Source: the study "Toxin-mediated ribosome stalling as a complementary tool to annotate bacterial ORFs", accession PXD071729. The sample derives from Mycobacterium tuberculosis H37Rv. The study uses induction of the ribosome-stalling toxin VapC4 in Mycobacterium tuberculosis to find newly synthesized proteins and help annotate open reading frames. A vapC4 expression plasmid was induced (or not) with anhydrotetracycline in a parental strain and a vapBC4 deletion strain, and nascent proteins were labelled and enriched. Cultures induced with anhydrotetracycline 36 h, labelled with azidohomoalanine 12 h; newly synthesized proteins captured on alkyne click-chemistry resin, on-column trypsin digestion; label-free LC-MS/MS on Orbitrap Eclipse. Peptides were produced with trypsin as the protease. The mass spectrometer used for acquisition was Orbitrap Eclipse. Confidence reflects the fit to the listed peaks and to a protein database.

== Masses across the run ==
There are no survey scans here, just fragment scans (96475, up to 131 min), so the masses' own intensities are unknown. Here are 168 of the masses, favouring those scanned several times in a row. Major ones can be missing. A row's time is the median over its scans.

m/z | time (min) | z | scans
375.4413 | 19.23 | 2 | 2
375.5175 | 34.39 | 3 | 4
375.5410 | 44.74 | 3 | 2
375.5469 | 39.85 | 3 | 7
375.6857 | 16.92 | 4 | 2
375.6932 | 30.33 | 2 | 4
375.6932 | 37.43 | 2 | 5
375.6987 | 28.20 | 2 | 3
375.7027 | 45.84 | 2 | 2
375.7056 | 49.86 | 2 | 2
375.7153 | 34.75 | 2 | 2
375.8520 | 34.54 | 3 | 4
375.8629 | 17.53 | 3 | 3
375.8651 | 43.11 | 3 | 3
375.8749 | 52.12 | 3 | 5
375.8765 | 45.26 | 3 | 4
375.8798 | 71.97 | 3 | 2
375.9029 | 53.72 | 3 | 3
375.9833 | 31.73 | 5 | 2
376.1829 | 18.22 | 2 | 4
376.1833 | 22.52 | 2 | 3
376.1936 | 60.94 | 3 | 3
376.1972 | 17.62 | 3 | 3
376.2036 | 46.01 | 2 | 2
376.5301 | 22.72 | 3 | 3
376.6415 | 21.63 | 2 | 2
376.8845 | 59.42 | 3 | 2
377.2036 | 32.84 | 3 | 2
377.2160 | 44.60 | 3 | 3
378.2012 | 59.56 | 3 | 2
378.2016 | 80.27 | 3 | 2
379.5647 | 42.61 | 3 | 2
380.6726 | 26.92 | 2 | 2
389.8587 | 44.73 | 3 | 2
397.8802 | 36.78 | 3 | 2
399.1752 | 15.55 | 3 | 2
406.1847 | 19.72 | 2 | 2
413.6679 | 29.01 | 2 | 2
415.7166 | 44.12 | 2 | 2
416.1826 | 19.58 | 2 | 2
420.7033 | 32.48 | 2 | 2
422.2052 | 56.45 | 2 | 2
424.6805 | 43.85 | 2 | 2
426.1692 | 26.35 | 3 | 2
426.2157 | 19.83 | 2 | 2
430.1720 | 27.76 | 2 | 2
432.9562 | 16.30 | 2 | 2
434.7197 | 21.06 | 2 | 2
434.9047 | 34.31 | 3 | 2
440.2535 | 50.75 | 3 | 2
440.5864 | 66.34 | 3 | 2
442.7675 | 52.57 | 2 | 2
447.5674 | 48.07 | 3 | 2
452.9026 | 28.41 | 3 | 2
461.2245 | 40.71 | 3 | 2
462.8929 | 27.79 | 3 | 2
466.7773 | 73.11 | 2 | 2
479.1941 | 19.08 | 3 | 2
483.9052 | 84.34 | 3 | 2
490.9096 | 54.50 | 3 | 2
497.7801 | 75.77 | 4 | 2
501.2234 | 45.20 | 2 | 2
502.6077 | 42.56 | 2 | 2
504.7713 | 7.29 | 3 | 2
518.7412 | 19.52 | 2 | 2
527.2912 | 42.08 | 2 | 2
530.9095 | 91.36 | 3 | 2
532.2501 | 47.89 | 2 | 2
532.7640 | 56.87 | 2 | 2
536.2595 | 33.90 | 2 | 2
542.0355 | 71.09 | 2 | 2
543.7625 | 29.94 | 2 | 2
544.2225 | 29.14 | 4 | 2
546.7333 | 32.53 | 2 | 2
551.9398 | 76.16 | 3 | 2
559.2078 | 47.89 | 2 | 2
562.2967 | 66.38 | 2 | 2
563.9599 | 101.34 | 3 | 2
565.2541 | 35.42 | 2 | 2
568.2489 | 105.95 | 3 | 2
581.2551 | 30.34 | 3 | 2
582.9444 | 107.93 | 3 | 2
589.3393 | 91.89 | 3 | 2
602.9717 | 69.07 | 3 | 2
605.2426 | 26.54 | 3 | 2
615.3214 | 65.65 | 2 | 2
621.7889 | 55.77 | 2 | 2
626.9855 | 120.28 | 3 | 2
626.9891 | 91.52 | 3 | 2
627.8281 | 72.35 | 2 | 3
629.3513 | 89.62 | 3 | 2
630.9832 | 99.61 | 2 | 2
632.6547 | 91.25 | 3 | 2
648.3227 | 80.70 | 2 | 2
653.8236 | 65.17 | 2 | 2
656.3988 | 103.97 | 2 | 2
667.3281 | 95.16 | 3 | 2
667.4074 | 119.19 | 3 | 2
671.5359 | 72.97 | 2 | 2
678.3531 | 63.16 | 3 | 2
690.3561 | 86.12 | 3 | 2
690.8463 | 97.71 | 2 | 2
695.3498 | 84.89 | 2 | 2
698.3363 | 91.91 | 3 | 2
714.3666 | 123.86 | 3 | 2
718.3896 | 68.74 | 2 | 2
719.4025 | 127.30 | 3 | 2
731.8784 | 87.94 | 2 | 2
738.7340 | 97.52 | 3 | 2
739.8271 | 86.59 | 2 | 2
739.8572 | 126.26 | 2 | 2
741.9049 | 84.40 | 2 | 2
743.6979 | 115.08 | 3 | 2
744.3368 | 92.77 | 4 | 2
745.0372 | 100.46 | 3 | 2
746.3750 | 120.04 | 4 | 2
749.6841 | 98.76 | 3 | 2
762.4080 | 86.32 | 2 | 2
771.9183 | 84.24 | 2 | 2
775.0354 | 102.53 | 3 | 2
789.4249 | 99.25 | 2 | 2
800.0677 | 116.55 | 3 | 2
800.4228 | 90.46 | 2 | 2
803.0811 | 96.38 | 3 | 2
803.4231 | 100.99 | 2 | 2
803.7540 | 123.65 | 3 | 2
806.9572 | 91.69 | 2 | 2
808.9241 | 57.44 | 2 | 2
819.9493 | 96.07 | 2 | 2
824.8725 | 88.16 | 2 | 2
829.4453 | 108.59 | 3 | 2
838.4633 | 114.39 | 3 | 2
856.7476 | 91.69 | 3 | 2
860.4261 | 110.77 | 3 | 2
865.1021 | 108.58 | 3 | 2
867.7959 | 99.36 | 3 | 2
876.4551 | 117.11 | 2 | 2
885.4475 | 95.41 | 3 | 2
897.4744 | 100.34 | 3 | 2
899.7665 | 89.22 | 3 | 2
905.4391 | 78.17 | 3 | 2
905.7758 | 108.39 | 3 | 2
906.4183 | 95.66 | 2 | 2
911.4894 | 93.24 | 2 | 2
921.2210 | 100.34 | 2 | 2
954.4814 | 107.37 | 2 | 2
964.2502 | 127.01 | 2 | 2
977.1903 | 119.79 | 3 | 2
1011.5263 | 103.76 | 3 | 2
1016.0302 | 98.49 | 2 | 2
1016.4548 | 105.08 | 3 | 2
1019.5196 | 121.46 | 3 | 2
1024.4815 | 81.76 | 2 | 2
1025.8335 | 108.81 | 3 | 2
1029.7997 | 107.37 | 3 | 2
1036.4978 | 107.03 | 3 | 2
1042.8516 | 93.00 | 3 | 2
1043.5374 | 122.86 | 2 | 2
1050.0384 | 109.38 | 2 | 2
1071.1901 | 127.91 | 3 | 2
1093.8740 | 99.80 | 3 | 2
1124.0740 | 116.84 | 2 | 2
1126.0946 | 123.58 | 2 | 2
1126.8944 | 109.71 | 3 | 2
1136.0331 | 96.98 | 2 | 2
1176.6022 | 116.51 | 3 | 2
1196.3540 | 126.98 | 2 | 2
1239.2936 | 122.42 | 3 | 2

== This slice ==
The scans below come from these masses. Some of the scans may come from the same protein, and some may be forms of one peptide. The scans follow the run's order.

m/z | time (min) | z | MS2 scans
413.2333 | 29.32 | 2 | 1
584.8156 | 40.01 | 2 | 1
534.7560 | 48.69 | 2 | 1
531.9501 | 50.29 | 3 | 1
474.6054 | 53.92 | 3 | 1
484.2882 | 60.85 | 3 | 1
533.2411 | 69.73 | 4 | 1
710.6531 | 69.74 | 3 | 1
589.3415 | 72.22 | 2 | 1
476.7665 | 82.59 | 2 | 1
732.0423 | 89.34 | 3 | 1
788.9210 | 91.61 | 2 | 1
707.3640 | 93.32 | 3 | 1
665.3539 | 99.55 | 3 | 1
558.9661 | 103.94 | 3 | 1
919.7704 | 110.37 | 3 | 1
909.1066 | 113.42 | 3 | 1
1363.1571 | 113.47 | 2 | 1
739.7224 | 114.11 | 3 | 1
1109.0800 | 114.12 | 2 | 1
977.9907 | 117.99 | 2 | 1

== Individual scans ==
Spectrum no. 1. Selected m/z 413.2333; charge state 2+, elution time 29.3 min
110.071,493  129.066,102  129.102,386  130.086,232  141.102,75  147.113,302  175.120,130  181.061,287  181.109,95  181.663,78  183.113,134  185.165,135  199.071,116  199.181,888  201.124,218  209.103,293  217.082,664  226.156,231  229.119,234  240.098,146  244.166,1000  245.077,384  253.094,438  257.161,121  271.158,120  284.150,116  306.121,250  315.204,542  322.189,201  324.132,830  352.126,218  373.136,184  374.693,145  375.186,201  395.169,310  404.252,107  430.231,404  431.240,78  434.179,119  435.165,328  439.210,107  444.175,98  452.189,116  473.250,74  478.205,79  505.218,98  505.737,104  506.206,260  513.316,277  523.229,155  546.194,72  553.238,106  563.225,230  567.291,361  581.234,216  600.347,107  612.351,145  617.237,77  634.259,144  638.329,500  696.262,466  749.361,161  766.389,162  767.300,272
Annotation: {"y1 +R": 175.12, "y5": 513.32, "y5^2+": 257.16, "y6 +S": 600.35, "b2 +AG": 129.07}
Match: AGPSPAAVR
Probability correct: 90%
Further peaks fit a co-eluting peptide: IIDEQAHDAPK/3 at m/z 412.88, with y1 147.11, y2 244.17, y3 315.20, y4 430.23, y5 567.29, y6 638.33, y7 766.39

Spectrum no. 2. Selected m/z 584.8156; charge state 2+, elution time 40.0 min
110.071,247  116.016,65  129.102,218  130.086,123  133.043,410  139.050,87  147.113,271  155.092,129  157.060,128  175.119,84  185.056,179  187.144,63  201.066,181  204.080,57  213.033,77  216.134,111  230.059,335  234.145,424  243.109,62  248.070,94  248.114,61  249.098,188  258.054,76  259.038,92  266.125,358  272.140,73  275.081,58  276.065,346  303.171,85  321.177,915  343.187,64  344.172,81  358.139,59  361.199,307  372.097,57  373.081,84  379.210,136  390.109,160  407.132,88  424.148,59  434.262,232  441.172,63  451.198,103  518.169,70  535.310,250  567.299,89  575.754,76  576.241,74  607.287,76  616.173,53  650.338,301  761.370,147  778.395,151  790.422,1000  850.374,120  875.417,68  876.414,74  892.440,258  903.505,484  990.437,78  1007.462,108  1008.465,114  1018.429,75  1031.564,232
Annotation: {"y1 +R": 175.12, "y6": 790.42, "y7 +I": 903.51, "y8 +Q": 1031.56, "b2 +HQ": 266.13, "b3 +I": 379.21, "b2-H2O": 248.11, "b2-NH3": 249.10, "b3-H2O": 361.20, "imm H": 110.07}
Match: HQIPQVYQR
Probability correct: 99%

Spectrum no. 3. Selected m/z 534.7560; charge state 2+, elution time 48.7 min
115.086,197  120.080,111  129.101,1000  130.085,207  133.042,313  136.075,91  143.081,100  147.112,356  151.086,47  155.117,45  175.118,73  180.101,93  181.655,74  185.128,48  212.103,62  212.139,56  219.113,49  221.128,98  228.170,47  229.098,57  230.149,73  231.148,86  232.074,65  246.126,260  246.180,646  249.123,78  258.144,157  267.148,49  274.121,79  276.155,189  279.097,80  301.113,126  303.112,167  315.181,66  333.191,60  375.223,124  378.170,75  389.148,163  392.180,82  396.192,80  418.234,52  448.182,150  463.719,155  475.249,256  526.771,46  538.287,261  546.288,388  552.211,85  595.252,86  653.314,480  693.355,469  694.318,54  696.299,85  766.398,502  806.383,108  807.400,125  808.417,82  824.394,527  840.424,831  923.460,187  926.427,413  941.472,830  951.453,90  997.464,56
Annotation: {"y1 +K": 147.11, "y2 +E": 276.16, "y3 +V": 375.22, "y4 +Y": 538.29, "y5 +D": 653.31, "y6 +L": 766.40, "y7 +C[Carbamidomethyl]": 926.43, "y7^2+": 463.72, "y8 +A": 997.46, "b2 +AA": 143.08, "b3 +C[Carbamidomethyl]": 303.11, "y1-H2O": 129.10, "y1-NH3": 130.09, "y2-H2O": 258.14, "a2": 115.09, "internal-C[Carbamidomethyl]LD": 389.15, "internal-LDY": 392.18, "internal-C[Carbamidomethyl]LDY": 552.21, "imm C(cam)": 133.04, "imm Y": 136.08}
Match: AAC[Carbamidomethyl]LDYVEK
Probability correct: 99%
Further peaks fit a co-eluting peptide: KTFFAGGDVK/2 at m/z 535.29, with b2 230.15, y2 246.18, y5 475.25, y6 546.29, y7 693.36, b8 824.39, y8 840.42, b9 923.46, y9 941.47

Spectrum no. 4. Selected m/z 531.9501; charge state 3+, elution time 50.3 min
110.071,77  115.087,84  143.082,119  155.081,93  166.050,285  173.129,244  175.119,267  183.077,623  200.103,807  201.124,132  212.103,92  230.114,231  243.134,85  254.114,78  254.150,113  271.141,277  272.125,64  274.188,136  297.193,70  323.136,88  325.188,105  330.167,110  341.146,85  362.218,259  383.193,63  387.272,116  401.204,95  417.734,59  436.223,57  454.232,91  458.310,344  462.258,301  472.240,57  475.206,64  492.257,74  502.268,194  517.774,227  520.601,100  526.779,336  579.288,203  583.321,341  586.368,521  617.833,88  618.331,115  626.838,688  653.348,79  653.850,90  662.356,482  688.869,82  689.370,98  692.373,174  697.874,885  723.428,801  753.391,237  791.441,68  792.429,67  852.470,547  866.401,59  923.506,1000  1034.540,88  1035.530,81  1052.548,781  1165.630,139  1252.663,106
Annotation: {"y1 +R": 175.12, "y2 +V": 274.19, "y3 +I": 387.27, "y4 +A": 458.31, "y5 +Q": 586.37, "y6 +H": 723.43, "y6^2+": 362.22, "y7 +E": 852.47, "y8 +A": 923.51, "y8^2+": 462.26, "y9 +E": 1052.55, "y9^2+": 526.78, "y10 +L": 1165.63, "y10^2+": 583.32, "y11 +S": 1252.66, "y11^2+": 626.84, "y12^2+ +A": 662.36, "y13^2+ +A": 697.87, "b2 +AQ": 200.10, "b3 +A": 271.14, "y7-H2O^2+": 417.73, "y9-H2O": 1034.54, "y9-NH3": 1035.53, "y9-H2O^2+": 517.77, "y11-H2O^2+": 617.83, "y12-H2O^2+": 653.35, "y13-H2O^2+": 688.87, "y14-NH3^2+": 753.39, "b2-NH3": 183.08, "b3-NH3": 254.11, "internal-SL-CO": 173.13, "internal-SL": 201.12, "internal-AAS-H2O": 212.10, "internal-AAS": 230.11, "internal-LE": 243.13, "internal-SLE": 330.17, "internal-ASLE": 401.20, "imm H": 110.07, "y11-H2O^2+ M+1": 618.33, "y12-H2O^2+ M+1": 653.85, "y13-H2O^2+ M+1": 689.37}
Match: AQAASLEAEHQAIVR
Probability correct: 99%
Further peaks fit a co-eluting peptide: AAEVISGPYR/2 at m/z 531.79, with b2 143.08, b3 272.13, y4 492.26, y5 579.29, y6 692.37, y7 791.44

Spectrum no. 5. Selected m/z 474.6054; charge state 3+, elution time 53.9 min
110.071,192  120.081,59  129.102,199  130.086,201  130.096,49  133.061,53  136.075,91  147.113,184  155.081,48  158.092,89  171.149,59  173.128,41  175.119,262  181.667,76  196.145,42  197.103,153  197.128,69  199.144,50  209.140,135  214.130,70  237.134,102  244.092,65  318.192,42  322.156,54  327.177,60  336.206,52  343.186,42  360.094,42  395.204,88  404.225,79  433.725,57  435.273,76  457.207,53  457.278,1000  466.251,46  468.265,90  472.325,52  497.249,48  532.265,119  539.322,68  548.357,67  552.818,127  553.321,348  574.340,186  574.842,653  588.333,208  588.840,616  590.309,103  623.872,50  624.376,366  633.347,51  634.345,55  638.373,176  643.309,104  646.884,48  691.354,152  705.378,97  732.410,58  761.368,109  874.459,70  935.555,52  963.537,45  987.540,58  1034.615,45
Annotation: {"y1 +R": 175.12, "y3 +GY": 395.20, "y4 +H": 532.27, "y6 +TQ": 761.37, "y7 +I": 874.46, "y8 +L": 987.54, "b2 +HV": 237.13, "b3 +V": 336.21, "b4 +V": 435.27, "b5 +L": 548.36, "y1-NH3": 158.09, "y5-NH3^2+": 322.16, "b3-H2O": 318.19, "a2": 209.14, "imm H": 110.07, "imm Y": 136.08}
Match: HVVVLITQHGYR
Probability correct: 99%

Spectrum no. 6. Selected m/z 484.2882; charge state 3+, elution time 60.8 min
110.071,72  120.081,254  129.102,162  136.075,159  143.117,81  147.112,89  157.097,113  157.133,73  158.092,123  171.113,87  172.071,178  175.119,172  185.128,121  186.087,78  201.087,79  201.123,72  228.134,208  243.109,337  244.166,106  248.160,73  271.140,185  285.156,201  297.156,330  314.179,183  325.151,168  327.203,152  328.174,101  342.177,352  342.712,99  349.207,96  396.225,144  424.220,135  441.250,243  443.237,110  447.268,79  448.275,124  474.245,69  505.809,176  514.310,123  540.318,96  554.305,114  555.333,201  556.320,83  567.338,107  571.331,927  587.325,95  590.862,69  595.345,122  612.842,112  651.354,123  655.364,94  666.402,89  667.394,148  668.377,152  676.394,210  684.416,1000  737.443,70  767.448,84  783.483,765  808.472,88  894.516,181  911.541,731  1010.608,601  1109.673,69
Annotation: {"y1 +K": 147.11, "y2 +P": 244.17, "y4 +NR": 514.31, "y5 +G": 571.33, "y6 +I": 684.42, "y6^2+": 342.71, "y7 +V": 783.48, "y8 +Q": 911.54, "y9 +V": 1010.61, "y9^2+": 505.81, "y10 +V": 1109.67, "y11^2+ +A": 590.86, "y13^2+ +GN": 676.39, "b2 +VG": 157.10, "b3 +N": 271.14, "b4 +A": 342.18, "b5 +V": 441.25, "b6 +V": 540.32, "b7 +Q": 668.38, "b8 +V": 767.45, "y5-NH3": 554.31, "y6-NH3": 667.39, "y8-NH3": 894.52, "b4-NH3": 325.15, "b5-NH3": 424.22, "b12-H2O^2+": 595.35, "a2": 129.10, "internal-AV-CO": 143.12, "internal-NA-CO": 158.09, "internal-AV": 171.11, "internal-GN": 172.07, "internal-NA": 186.09, "internal-VQ": 228.13, "internal-GNA": 243.11, "internal-NAV": 285.16, "internal-VVQ": 327.20, "internal-GNR": 328.17}
Match: VGNAVVQVIGNRPK
Probability correct: 99%

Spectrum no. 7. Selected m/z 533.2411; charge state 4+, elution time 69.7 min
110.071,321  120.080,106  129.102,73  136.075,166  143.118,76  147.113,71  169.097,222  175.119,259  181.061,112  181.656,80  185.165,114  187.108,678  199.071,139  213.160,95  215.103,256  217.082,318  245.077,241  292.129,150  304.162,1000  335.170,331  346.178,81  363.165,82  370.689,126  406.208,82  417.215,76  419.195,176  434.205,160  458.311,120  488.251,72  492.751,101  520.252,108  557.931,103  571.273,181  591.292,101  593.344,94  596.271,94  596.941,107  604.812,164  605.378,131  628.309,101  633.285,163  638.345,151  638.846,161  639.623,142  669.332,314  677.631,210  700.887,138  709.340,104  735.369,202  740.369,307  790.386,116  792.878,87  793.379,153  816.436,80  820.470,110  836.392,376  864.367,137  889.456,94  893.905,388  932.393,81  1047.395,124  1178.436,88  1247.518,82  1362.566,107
Annotation: {"y1 +R": 175.12, "y2 +E": 304.16, "y5 +HID": 669.33, "y5^2+": 335.17, "y6 +A": 740.37, "y6^2+": 370.69, "y8^2+ +ML": 492.75, "y10^2+ +RD": 628.31, "y12^2+ +VD": 735.37, "y13^2+ +D": 792.88, "y14^2+ +S": 836.39, "y14^3+": 557.93, "y15^2+ +D": 893.91, "y15^3+": 596.27, "y17^3+ +DE": 677.63, "b2 +VD": 215.10, "a2": 187.11, "internal-DE-CO": 217.08, "internal-DE": 245.08, "imm H": 110.07, "y13^2+ M+1": 793.38}
Match: VDEDSDVDRDMLAHIDER
Probability correct: 99%

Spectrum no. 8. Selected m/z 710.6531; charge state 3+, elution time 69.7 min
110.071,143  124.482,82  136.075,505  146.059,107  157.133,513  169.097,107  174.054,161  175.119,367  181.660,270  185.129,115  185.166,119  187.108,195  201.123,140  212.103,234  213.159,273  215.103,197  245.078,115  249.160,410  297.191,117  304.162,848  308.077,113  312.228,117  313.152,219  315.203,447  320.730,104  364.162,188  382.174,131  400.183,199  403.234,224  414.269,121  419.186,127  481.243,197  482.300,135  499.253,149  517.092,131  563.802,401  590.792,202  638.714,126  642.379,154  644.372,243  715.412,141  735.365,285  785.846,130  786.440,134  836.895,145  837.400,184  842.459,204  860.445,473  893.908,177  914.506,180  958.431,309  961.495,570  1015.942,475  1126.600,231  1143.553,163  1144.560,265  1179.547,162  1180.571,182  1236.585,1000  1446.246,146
Same neutral mass as scan 7, at another charge and at about the same time. Shared peaks include that scan's b2, y1, y2, y12^2+ and y15^2+.
Annotation: {"y1 +R": 175.12, "y2 +E": 304.16, "y3 +D": 419.19, "y12^2+": 735.37, "y15^2+ +DSD": 893.91, "y16^2+ +E": 958.43, "y17^2+ +D": 1015.94, "b2 +VD": 215.10, "a2": 187.11, "imm H": 110.07}
Match: VDEDSDVDRDMLAHIDER
Probability correct: 90%
Further peaks fit a co-eluting peptide: YLDDAAELDVPAK/2 at m/z 710.36, with y3 315.20, y4 414.27, y6 642.38, y8 842.46, y11 1143.55

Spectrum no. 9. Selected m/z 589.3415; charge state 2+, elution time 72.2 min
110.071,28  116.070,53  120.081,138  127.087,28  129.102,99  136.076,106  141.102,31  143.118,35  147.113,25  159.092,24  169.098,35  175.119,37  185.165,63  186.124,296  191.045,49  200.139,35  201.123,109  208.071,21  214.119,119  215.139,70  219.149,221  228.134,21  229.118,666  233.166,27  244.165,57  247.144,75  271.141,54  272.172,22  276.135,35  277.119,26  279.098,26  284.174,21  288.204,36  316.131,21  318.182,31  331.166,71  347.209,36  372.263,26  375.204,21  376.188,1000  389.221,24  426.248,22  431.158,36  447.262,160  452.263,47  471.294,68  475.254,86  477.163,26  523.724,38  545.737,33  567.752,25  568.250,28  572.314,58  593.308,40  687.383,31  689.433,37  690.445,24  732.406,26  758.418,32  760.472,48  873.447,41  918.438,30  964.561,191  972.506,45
Annotation: {"y1 +K": 147.11, "y2 +P": 244.17, "y3 +K": 372.26, "y6 +VFA": 689.43, "y7 +A": 760.47, "y9 +GF": 964.56, "b2 +NV": 214.12, "b3 +G": 271.14, "y1-H2O": 129.10, "a2": 186.12, "imm F": 120.08}
Match: NVGFAVFAKPK
Probability correct: 99%

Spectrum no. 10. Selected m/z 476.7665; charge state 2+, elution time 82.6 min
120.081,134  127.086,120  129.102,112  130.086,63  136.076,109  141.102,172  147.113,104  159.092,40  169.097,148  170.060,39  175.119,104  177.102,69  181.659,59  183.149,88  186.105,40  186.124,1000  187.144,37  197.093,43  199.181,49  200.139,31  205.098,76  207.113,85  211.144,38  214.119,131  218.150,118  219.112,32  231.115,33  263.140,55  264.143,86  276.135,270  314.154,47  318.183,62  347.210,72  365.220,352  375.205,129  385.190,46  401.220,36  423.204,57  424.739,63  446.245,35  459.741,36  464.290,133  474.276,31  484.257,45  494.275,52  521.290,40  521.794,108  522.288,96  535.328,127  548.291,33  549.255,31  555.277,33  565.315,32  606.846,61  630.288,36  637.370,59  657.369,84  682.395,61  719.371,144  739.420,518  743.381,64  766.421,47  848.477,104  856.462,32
Compared with scan 9, this peptide measures about 225.15 Da lighter. The peaks in common include scan 9's b2 and y1. Shifted by that mass: that scan's y6 to 464.29 (y4 here), y7 to 535.33 (y5 here), y9 to 739.42 (y7 here).
Annotation: {"y1 +K": 147.11, "y2 +A": 218.15, "y3 +F": 365.22, "y4 +V": 464.29, "y5 +A": 535.33, "y6 +F": 682.40, "y7 +G": 739.42, "b2 +NV": 214.12, "y1-H2O": 129.10, "y1-NH3": 130.09, "y2-H2O": 200.14, "y3-H2O": 347.21, "b2-NH3": 197.09, "a2": 186.12, "internal-GF-CO": 177.10, "internal-GF": 205.10, "internal-FA": 219.11, "internal-GFA": 276.14, "internal-FAV": 318.18, "internal-VGFA": 375.21, "imm F": 120.08}
Match: NVGFAVFAK
Probability correct: 99%

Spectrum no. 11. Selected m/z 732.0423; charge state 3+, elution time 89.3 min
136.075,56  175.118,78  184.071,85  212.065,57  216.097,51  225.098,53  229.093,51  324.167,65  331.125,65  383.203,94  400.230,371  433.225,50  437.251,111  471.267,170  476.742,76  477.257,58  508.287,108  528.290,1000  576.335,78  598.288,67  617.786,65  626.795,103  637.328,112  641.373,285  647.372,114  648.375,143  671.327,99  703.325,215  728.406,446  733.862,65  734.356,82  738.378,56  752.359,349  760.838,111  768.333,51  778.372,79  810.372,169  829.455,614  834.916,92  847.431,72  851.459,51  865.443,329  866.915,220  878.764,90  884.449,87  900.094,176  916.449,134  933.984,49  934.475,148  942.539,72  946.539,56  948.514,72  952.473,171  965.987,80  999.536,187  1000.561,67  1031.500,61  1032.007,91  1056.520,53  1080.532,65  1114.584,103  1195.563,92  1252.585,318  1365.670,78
Annotation: {"y1 +R": 175.12, "y4 +PGA": 400.23, "y5 +A": 471.27, "y6 +G": 528.29, "y7 +L": 641.37, "y8 +S": 728.41, "y9 +T": 829.46, "y10 +L": 942.54, "y12 +DG": 1114.58, "b2 +HS": 225.10, "b3 +V": 324.17, "b4 +L": 437.25, "b5 +A": 508.29, "b6 +E": 637.33, "b7 +D": 752.36, "b8 +L": 865.44, "b8^2+": 433.23, "b9 +S": 952.47, "b9^2+": 476.74, "b10 +Q": 1080.53, "b11 +D": 1195.56, "b11^2+": 598.29, "b12 +G": 1252.59, "b12^2+": 626.80, "b13 +L": 1365.67, "b14^2+ +T": 733.86, "y4-NH3": 383.20, "y17-H2O^2+": 834.92, "b8-H2O": 847.43, "b12-H2O^2+": 617.79, "b20-H2O^2+": 965.99, "internal-SQ": 216.10, "internal-SQD": 331.13}
Match: HSVLAEDLSQDGLTSLGAPGAR
Probability correct: 99%

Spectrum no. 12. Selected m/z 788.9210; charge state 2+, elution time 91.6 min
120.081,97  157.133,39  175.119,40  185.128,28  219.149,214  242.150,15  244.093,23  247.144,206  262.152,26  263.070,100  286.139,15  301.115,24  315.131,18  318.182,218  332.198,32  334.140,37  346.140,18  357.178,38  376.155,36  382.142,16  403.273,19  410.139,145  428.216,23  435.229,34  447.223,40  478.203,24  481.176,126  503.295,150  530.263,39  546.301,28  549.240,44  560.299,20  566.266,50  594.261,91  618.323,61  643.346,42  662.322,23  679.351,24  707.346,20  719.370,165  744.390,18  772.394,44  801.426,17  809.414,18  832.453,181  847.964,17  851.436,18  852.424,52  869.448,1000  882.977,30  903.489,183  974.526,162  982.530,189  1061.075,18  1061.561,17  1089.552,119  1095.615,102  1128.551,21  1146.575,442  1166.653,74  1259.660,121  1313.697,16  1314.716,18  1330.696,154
Annotation: {"y1 +R": 175.12, "y2 +S": 262.15, "y5 +GAL": 503.30, "y6 +D": 618.32, "y7 +T": 719.37, "y8 +L": 832.45, "y9 +A": 903.49, "y10 +A": 974.53, "y11 +D": 1089.55, "y12 +G": 1146.58, "y13 +L": 1259.66, "y14 +A": 1330.70, "b2 +FV": 247.14, "b3 +A": 318.18, "a2": 219.15, "internal-AL-CO": 157.13, "internal-AL": 185.13, "internal-ALG": 242.15, "internal-GDA": 244.09, "internal-LGD": 286.14, "internal-GDAA": 315.13, "internal-ALGD": 357.18, "imm F": 120.08}
Match: FVALGDAALTDGALSR
Probability correct: 99%
Further peaks fit a co-eluting peptide: M[Oxidation]DFALLPPEVNSAR/2 at m/z 788.40, with b2 263.07, b3 410.14, b4 481.18, y5 546.30, b5 594.26, b6 707.35, y7 772.39, y8 869.45, y9 982.53, y10 1095.62, y11 1166.65

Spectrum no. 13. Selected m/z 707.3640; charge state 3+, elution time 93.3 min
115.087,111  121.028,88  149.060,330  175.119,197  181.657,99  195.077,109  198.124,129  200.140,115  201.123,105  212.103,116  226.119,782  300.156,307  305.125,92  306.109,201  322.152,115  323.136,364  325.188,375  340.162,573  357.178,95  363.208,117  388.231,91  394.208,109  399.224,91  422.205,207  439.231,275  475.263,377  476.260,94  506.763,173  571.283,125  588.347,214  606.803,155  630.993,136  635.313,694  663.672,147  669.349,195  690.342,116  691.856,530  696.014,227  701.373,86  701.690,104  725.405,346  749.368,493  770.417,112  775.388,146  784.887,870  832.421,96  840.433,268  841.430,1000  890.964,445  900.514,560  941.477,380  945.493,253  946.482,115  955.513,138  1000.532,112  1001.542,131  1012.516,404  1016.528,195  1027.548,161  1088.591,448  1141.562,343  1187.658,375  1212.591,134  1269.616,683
Annotation: {"y1 +R": 175.12, "y4 +AAA": 388.23, "y5 +S": 475.26, "y6 +L": 588.35, "y7 +H": 725.41, "y7^2+": 363.21, "y8 +D": 840.43, "y9 +T": 941.48, "y10 +A": 1012.52, "y10^2+": 506.76, "y11 +E": 1141.56, "y11^2+": 571.28, "y12 +A": 1212.59, "y12^2+": 606.80, "y13 +G": 1269.62, "y13^2+": 635.31, "y14^2+ +I": 691.86, "y15^2+ +D": 749.37, "y16^2+ +A": 784.89, "y17^2+ +L": 841.43, "y18^2+ +V": 890.96, "y20^3+ +PQ": 669.35, "b2 +NP": 212.10, "b3 +Q": 340.16, "b4 +V": 439.23, "y17-H2O^2+": 832.42, "y19-NH3^2+": 946.48, "b2-NH3": 195.08, "b3-H2O": 322.15, "b3-NH3": 323.14, "b4-NH3": 422.21, "precursor-NH3^3+": 701.69, "internal-PQ-CO": 198.12, "internal-LS": 201.12, "internal-PQ": 226.12, "internal-LAD": 300.16, "internal-PQV": 325.19, "internal-ADIG": 357.18, "internal-VLAD": 399.22}
Match: NPQVLADIGAEATDHLSAAAR
Probability correct: 99%

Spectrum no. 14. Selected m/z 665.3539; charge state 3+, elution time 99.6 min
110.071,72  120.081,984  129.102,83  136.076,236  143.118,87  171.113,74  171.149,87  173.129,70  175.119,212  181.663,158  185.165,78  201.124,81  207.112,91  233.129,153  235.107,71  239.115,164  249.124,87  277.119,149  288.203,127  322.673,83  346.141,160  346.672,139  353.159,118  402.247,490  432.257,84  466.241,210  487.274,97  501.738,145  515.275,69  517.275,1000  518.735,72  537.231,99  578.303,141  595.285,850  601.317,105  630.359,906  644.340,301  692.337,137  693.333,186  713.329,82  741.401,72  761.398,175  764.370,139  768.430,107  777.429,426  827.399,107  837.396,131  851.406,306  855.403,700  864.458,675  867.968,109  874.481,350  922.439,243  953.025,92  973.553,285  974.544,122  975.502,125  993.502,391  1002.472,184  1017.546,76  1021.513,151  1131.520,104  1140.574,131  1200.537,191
Annotation: {"y1 +R": 175.12, "y5": 578.30, "y6 +D": 693.33, "y7 +A": 764.37, "y8 +S": 851.41, "y9 +A": 922.44, "y10 +V": 1021.51, "b7": 761.40, "b8 +L": 874.48, "b9 +V": 973.55, "b9^2+": 487.27, "y13-NH3^2+": 644.34, "b5-H2O": 601.32, "imm F": 120.08, "imm Y": 136.08}
Match: YREGLAALVVASADGQAFR
Probability correct: 99%

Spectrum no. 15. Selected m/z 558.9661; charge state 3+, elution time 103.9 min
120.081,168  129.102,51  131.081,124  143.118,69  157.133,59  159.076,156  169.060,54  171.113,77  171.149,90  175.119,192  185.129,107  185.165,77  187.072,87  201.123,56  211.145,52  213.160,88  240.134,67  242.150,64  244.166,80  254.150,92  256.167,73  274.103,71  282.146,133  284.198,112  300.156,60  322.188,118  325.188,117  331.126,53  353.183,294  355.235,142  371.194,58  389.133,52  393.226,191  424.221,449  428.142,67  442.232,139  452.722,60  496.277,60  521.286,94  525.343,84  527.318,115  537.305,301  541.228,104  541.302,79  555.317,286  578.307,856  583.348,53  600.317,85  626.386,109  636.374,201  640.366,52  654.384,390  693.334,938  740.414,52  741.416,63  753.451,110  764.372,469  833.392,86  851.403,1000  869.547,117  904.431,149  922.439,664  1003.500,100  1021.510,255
Against scan 14, this peptide measures about 319.16 Da lighter. The peaks in common include scan 14's y1, y5, y6, y7, y8, y9 and y10. Shifted by that mass: that scan's b7 to 442.23 (b5 here), b8 to 555.32 (b6 here), b9 to 654.38 (b7 here).
Annotation: {"y1 +R": 175.12, "y2 +F": 322.19, "y3 +A": 393.23, "y4 +Q": 521.29, "y5 +G": 578.31, "y6 +D": 693.33, "y7 +A": 764.37, "y8 +S": 851.40, "y9 +A": 922.44, "y10 +V": 1021.51, "b2 +EG": 187.07, "b3 +L": 300.16, "b4 +A": 371.19, "b5 +A": 442.23, "b6 +L": 555.32, "b7 +V": 654.38, "b8 +V": 753.45, "y8-H2O": 833.39, "y9-H2O": 904.43, "y9-H2O^2+": 452.72, "y10-H2O": 1003.50, "b2-H2O": 169.06, "b3-H2O": 282.15, "b4-H2O": 353.18, "b5-H2O": 424.22, "b6-H2O": 537.31, "b7-H2O": 636.37, "a2": 159.08, "a6": 527.32, "a7": 626.39, "internal-GL-CO": 143.12, "internal-LA-CO": 157.13, "internal-GL": 171.11, "internal-LA": 185.13, "internal-LV-CO": 185.17, "internal-LV": 213.16, "internal-GLA": 242.15, "internal-LAA": 256.17, "internal-SAD": 274.10, "internal-ALV": 284.20, "internal-SADG": 331.13, "internal-AALV": 355.24, "imm F": 120.08}
Match: EGLAALVVASADGQAFR
Probability correct: 99%

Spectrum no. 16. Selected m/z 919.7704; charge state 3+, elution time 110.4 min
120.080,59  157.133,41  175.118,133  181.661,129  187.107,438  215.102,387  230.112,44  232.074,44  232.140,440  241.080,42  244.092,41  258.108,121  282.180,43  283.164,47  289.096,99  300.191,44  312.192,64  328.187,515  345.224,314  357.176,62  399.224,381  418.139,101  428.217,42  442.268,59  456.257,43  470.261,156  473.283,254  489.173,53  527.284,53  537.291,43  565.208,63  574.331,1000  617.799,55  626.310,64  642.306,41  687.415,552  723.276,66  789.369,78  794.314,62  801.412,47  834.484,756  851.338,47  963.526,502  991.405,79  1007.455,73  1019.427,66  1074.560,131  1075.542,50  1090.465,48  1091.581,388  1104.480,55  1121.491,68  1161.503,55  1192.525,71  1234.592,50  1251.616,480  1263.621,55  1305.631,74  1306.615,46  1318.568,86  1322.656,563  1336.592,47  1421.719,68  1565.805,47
Annotation: {"y1 +R": 175.12, "y2 +G": 232.14, "y3 +L": 345.22, "y4 +Q": 473.28, "y5 +T": 574.33, "y6 +I": 687.42, "y7 +F": 834.48, "y8 +E": 963.53, "y9 +Q": 1091.58, "y10 +C[Carbamidomethyl]": 1251.62, "y10^2+": 626.31, "y11 +A": 1322.66, "y12 +V": 1421.72, "b2 +DV": 215.10, "b3 +L": 328.19, "b4 +A": 399.22, "b5 +A": 470.26, "b6 +G": 527.28, "b7 +D": 642.31, "b8 +F": 789.37, "b9 +W[Dioxidation]": 1007.46, "b11 +GG": 1121.49, "b12 +A": 1192.53, "b14 +GS": 1336.59, "y4-NH3": 456.26, "y9-NH3": 1074.56, "y9-H2O^2+": 537.29, "y10-NH3": 1234.59, "y10-NH3^2+": 617.80, "y11-NH3": 1305.63, "b14-H2O": 1318.57, "a2": 187.11, "a3": 300.19, "a5": 442.27, "internal-TQ": 230.11, "internal-AC[Carbamidomethyl]": 232.07, "internal-AGD": 244.09, "internal-QE": 258.11, "internal-C[Carbamidomethyl]Q": 289.10, "internal-C[Carbamidomethyl]QE": 418.14, "internal-AC[Carbamidomethyl]QE": 489.17, "internal-C[Carbamidomethyl]QEF": 565.21, "imm F": 120.08}
Match: DVLAAGDFW[Dioxidation]GGAGSVAC[Carbamidomethyl]QEFITQLGR
Probability correct: 90%

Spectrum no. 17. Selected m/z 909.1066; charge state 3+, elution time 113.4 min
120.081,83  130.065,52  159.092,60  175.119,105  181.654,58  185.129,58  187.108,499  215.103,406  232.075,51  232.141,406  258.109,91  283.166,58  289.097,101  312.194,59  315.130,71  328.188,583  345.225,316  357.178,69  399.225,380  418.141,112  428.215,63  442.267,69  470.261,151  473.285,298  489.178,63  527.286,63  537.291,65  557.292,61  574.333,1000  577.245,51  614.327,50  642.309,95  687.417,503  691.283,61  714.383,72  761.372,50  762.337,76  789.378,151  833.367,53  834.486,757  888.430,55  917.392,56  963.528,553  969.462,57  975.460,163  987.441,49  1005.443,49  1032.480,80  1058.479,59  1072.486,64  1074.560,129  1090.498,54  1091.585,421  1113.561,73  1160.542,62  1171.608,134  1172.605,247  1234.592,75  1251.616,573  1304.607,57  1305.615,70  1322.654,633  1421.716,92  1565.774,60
Relative to scan 16, the neutral mass is about 31.99 Da lighter. Shared peaks include scan 16's y5, y6, y7, y8, y9, y10, y11 and y12. Moved by the same mass: scan 16's b9 to 975.46, b12 to 1160.54.
Annotation: {"y1 +R": 175.12, "y2 +G": 232.14, "y3 +L": 345.23, "y4 +Q": 473.29, "y5 +T": 574.33, "y6 +I": 687.42, "y7 +F": 834.49, "y8 +E": 963.53, "y9 +Q": 1091.59, "y10 +C[Carbamidomethyl]": 1251.62, "y11 +A": 1322.65, "y12 +V": 1421.72, "y14 +GS": 1565.77, "b2 +DV": 215.10, "b3 +L": 328.19, "b4 +A": 399.23, "b5 +A": 470.26, "b6 +G": 527.29, "b7 +D": 642.31, "b8 +F": 789.38, "b9 +W": 975.46, "b10 +G": 1032.48, "b12 +GA": 1160.54, "y9-NH3": 1074.56, "y9-H2O^2+": 537.29, "y10-NH3": 1234.59, "a2": 187.11, "a5": 442.27, "internal-LA": 185.13, "internal-AC[Carbamidomethyl]": 232.08, "internal-QE": 258.11, "internal-C[Carbamidomethyl]Q": 289.10, "internal-AAGD": 315.13, "internal-C[Carbamidomethyl]QE": 418.14, "internal-AC[Carbamidomethyl]QE": 489.18, "imm F": 120.08, "imm W": 159.09}
Match: DVLAAGDFWGGAGSVAC[Carbamidomethyl]QEFITQLGR
Probability correct: 99%

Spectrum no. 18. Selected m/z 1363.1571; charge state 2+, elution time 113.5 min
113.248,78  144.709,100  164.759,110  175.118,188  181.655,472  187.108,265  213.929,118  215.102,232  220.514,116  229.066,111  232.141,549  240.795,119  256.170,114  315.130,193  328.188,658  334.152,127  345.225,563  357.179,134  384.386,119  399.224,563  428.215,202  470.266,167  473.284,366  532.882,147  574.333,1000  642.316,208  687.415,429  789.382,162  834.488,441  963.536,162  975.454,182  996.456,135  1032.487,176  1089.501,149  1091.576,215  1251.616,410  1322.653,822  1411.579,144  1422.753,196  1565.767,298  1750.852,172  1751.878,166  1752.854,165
The same neutral mass as scan 17, at another charge and at about the same time. The peaks in common include scan 17's y5, y6, y7, y8, y9, y10, y11 and y14.
Annotation: {"y1 +R": 175.12, "y2 +G": 232.14, "y3 +L": 345.23, "y4 +Q": 473.28, "y5 +T": 574.33, "y6 +I": 687.42, "y7 +F": 834.49, "y8 +E": 963.54, "y9 +Q": 1091.58, "y10 +C[Carbamidomethyl]": 1251.62, "y11 +A": 1322.65, "y14 +GSV": 1565.77, "y17 +GGA": 1750.85, "b2 +DV": 215.10, "b3 +L": 328.19, "b4 +A": 399.22, "b5 +A": 470.27, "b7 +GD": 642.32, "b8 +F": 789.38, "b9 +W": 975.45, "b10 +G": 1032.49, "b11 +G": 1089.50, "a2": 187.11, "internal-AAGD": 315.13}
Match: DVLAAGDFWGGAGSVAC[Carbamidomethyl]QEFITQLGR
Probability correct: 99%

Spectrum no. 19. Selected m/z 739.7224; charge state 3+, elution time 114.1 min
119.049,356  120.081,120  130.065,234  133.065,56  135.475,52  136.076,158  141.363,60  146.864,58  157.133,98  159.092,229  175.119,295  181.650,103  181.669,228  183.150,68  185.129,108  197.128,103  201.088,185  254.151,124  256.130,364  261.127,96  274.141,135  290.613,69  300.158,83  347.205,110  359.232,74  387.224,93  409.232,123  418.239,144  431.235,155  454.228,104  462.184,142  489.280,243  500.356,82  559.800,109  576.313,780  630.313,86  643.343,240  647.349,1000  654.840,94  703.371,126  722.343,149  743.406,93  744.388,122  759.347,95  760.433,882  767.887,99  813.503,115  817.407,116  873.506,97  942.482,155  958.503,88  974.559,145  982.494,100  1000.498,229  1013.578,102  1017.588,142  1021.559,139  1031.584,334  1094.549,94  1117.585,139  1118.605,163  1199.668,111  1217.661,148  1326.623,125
Annotation: {"y1 +R": 175.12, "y3 +AT": 347.21, "y4 +A": 418.24, "y5 +A": 489.28, "y6 +S": 576.31, "y7 +A": 647.35, "y8 +L": 760.43, "y9 +L": 873.51, "y10 +T": 974.56, "y11 +G": 1031.58, "y12 +W": 1217.66, "b3 +SSV": 274.14, "b4 +L": 387.22, "b6 +DQ": 630.31, "b7 +E": 759.35, "b9 +QL": 1000.50, "y8-NH3": 743.41, "y11-H2O": 1013.58, "y12-H2O": 1199.67, "b3-H2O": 256.13, "b9-H2O": 982.49, "b12-H2O": 1326.62, "a4": 359.23, "internal-LA-CO": 157.13, "internal-LA": 185.13, "imm W": 159.09}
Match: SSVLDQEQLWGTLLASAAATR
Probability correct: 99%
Further peaks fit a co-eluting peptide: EAVPLMPVEQLLVETDAPYLTPHPHR/4 at m/z 738.89, with b2 201.09, b3 300.16, y3 409.23, y5 643.34, y6 744.39, y9 1117.59

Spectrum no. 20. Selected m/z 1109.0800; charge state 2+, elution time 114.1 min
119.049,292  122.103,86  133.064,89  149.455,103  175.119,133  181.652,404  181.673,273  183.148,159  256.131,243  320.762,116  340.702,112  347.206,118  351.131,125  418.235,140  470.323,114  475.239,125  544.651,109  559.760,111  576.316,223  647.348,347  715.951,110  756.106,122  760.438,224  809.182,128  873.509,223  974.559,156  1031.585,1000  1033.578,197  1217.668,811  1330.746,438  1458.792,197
Same neutral mass as scan 19, at another charge and at about the same time. Recurring here: scan 19's y4, y6, y7, y8, y9, y10, y11 and y12.
Annotation: {"y1 +R": 175.12, "y3 +AT": 347.21, "y4 +A": 418.24, "y6 +SA": 576.32, "y7 +A": 647.35, "y8 +L": 760.44, "y9 +L": 873.51, "y10 +T": 974.56, "y11 +G": 1031.59, "y12 +W": 1217.67, "y13 +L": 1330.75, "y14 +Q": 1458.79, "b3-H2O": 256.13}
Match: SSVLDQEQLWGTLLASAAATR
Probability correct: 99%

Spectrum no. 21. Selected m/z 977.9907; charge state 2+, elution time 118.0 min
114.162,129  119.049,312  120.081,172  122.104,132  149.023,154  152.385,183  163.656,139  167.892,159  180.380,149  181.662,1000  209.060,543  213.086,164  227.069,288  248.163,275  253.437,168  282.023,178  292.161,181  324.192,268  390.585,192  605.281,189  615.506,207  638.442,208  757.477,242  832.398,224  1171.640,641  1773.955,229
Annotation: nothing assigned
Match: no confident match

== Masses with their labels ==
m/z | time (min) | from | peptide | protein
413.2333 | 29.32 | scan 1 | AGPSPAAVR | Probable conserved transmembrane protein (P96235)
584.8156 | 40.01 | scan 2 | HQIPQVYQR | Conserved protein (O06800)
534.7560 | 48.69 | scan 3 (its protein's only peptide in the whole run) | AAC[Carbamidomethyl]LDYVEK | mbtH (rests on one peptide)
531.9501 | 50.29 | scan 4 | AQAASLEAEHQAIVR | esxN
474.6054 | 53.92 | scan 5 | HVVVLITQHGYR | ispF
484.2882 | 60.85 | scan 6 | VGNAVVQVIGNRPK | ispF
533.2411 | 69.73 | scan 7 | VDEDSDVDRDMLAHIDER | NYN domain-containing protein (P96389)
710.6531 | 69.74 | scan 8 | VDEDSDVDRDMLAHIDER | NYN domain-containing protein (P96389)
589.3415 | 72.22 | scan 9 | NVGFAVFAKPK | NYN domain-containing protein (P96389)
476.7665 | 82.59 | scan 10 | NVGFAVFAK | NYN domain-containing protein (P96389)
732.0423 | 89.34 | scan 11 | HSVLAEDLSQDGLTSLGAPGAR | NYN domain-containing protein (P96389)
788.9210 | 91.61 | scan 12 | FVALGDAALTDGALSR | Conserved protein (O06800)
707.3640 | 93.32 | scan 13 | NPQVLADIGAEATDHLSAAAR | ahpD
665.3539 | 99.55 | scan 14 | YREGLAALVVASADGQAFR | NYN domain-containing protein (P96389)
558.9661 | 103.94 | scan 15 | EGLAALVVASADGQAFR | NYN domain-containing protein (P96389)
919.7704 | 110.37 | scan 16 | DVLAAGDFW[Dioxidation]GGAGSVAC[Carbamidomethyl]QEFITQLGR | esxN (or a close relative)
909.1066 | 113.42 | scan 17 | DVLAAGDFWGGAGSVAC[Carbamidomethyl]QEFITQLGR | esxN (or a close relative)
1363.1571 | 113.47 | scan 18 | DVLAAGDFWGGAGSVAC[Carbamidomethyl]QEFITQLGR | esxN (or a close relative)
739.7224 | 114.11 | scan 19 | SSVLDQEQLWGTLLASAAATR | ahpD
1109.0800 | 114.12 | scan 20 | SSVLDQEQLWGTLLASAAATR | ahpD
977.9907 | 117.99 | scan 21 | no label | -

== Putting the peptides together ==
- Scans 2 and 12: 2 peptides of Conserved protein (Rv1767, O06800). These scans cover residues 23-47 of its 119 residues.
- Scans 4, 16, 17 and 18: 2 peptides of ESAT-6-like protein EsxN (esxN, P9WNJ3). These scans cover residues 19-59 of its 94 residues. 1 of the peptides could also come from a close relative.
- Scans 5 and 6: 2 peptides of 2-C-methyl-D-erythritol 2,4-cyclodiphosphate synthase (ispF, P9WKG5). These scans cover residues 83-108 of its 159 residues.
- Scans 7, 8, 9, 10, 11, 14 and 15: 6 peptides of NYN domain-containing protein (Rv0207c, P96389). These scans cover residues 18-39 and 119-166 of its 242 residues.
- Scans 13, 19 and 20: 2 peptides of Alkyl hydroperoxide reductase AhpD (ahpD, P9WQB5). These scans cover residues 27-68 of its 177 residues.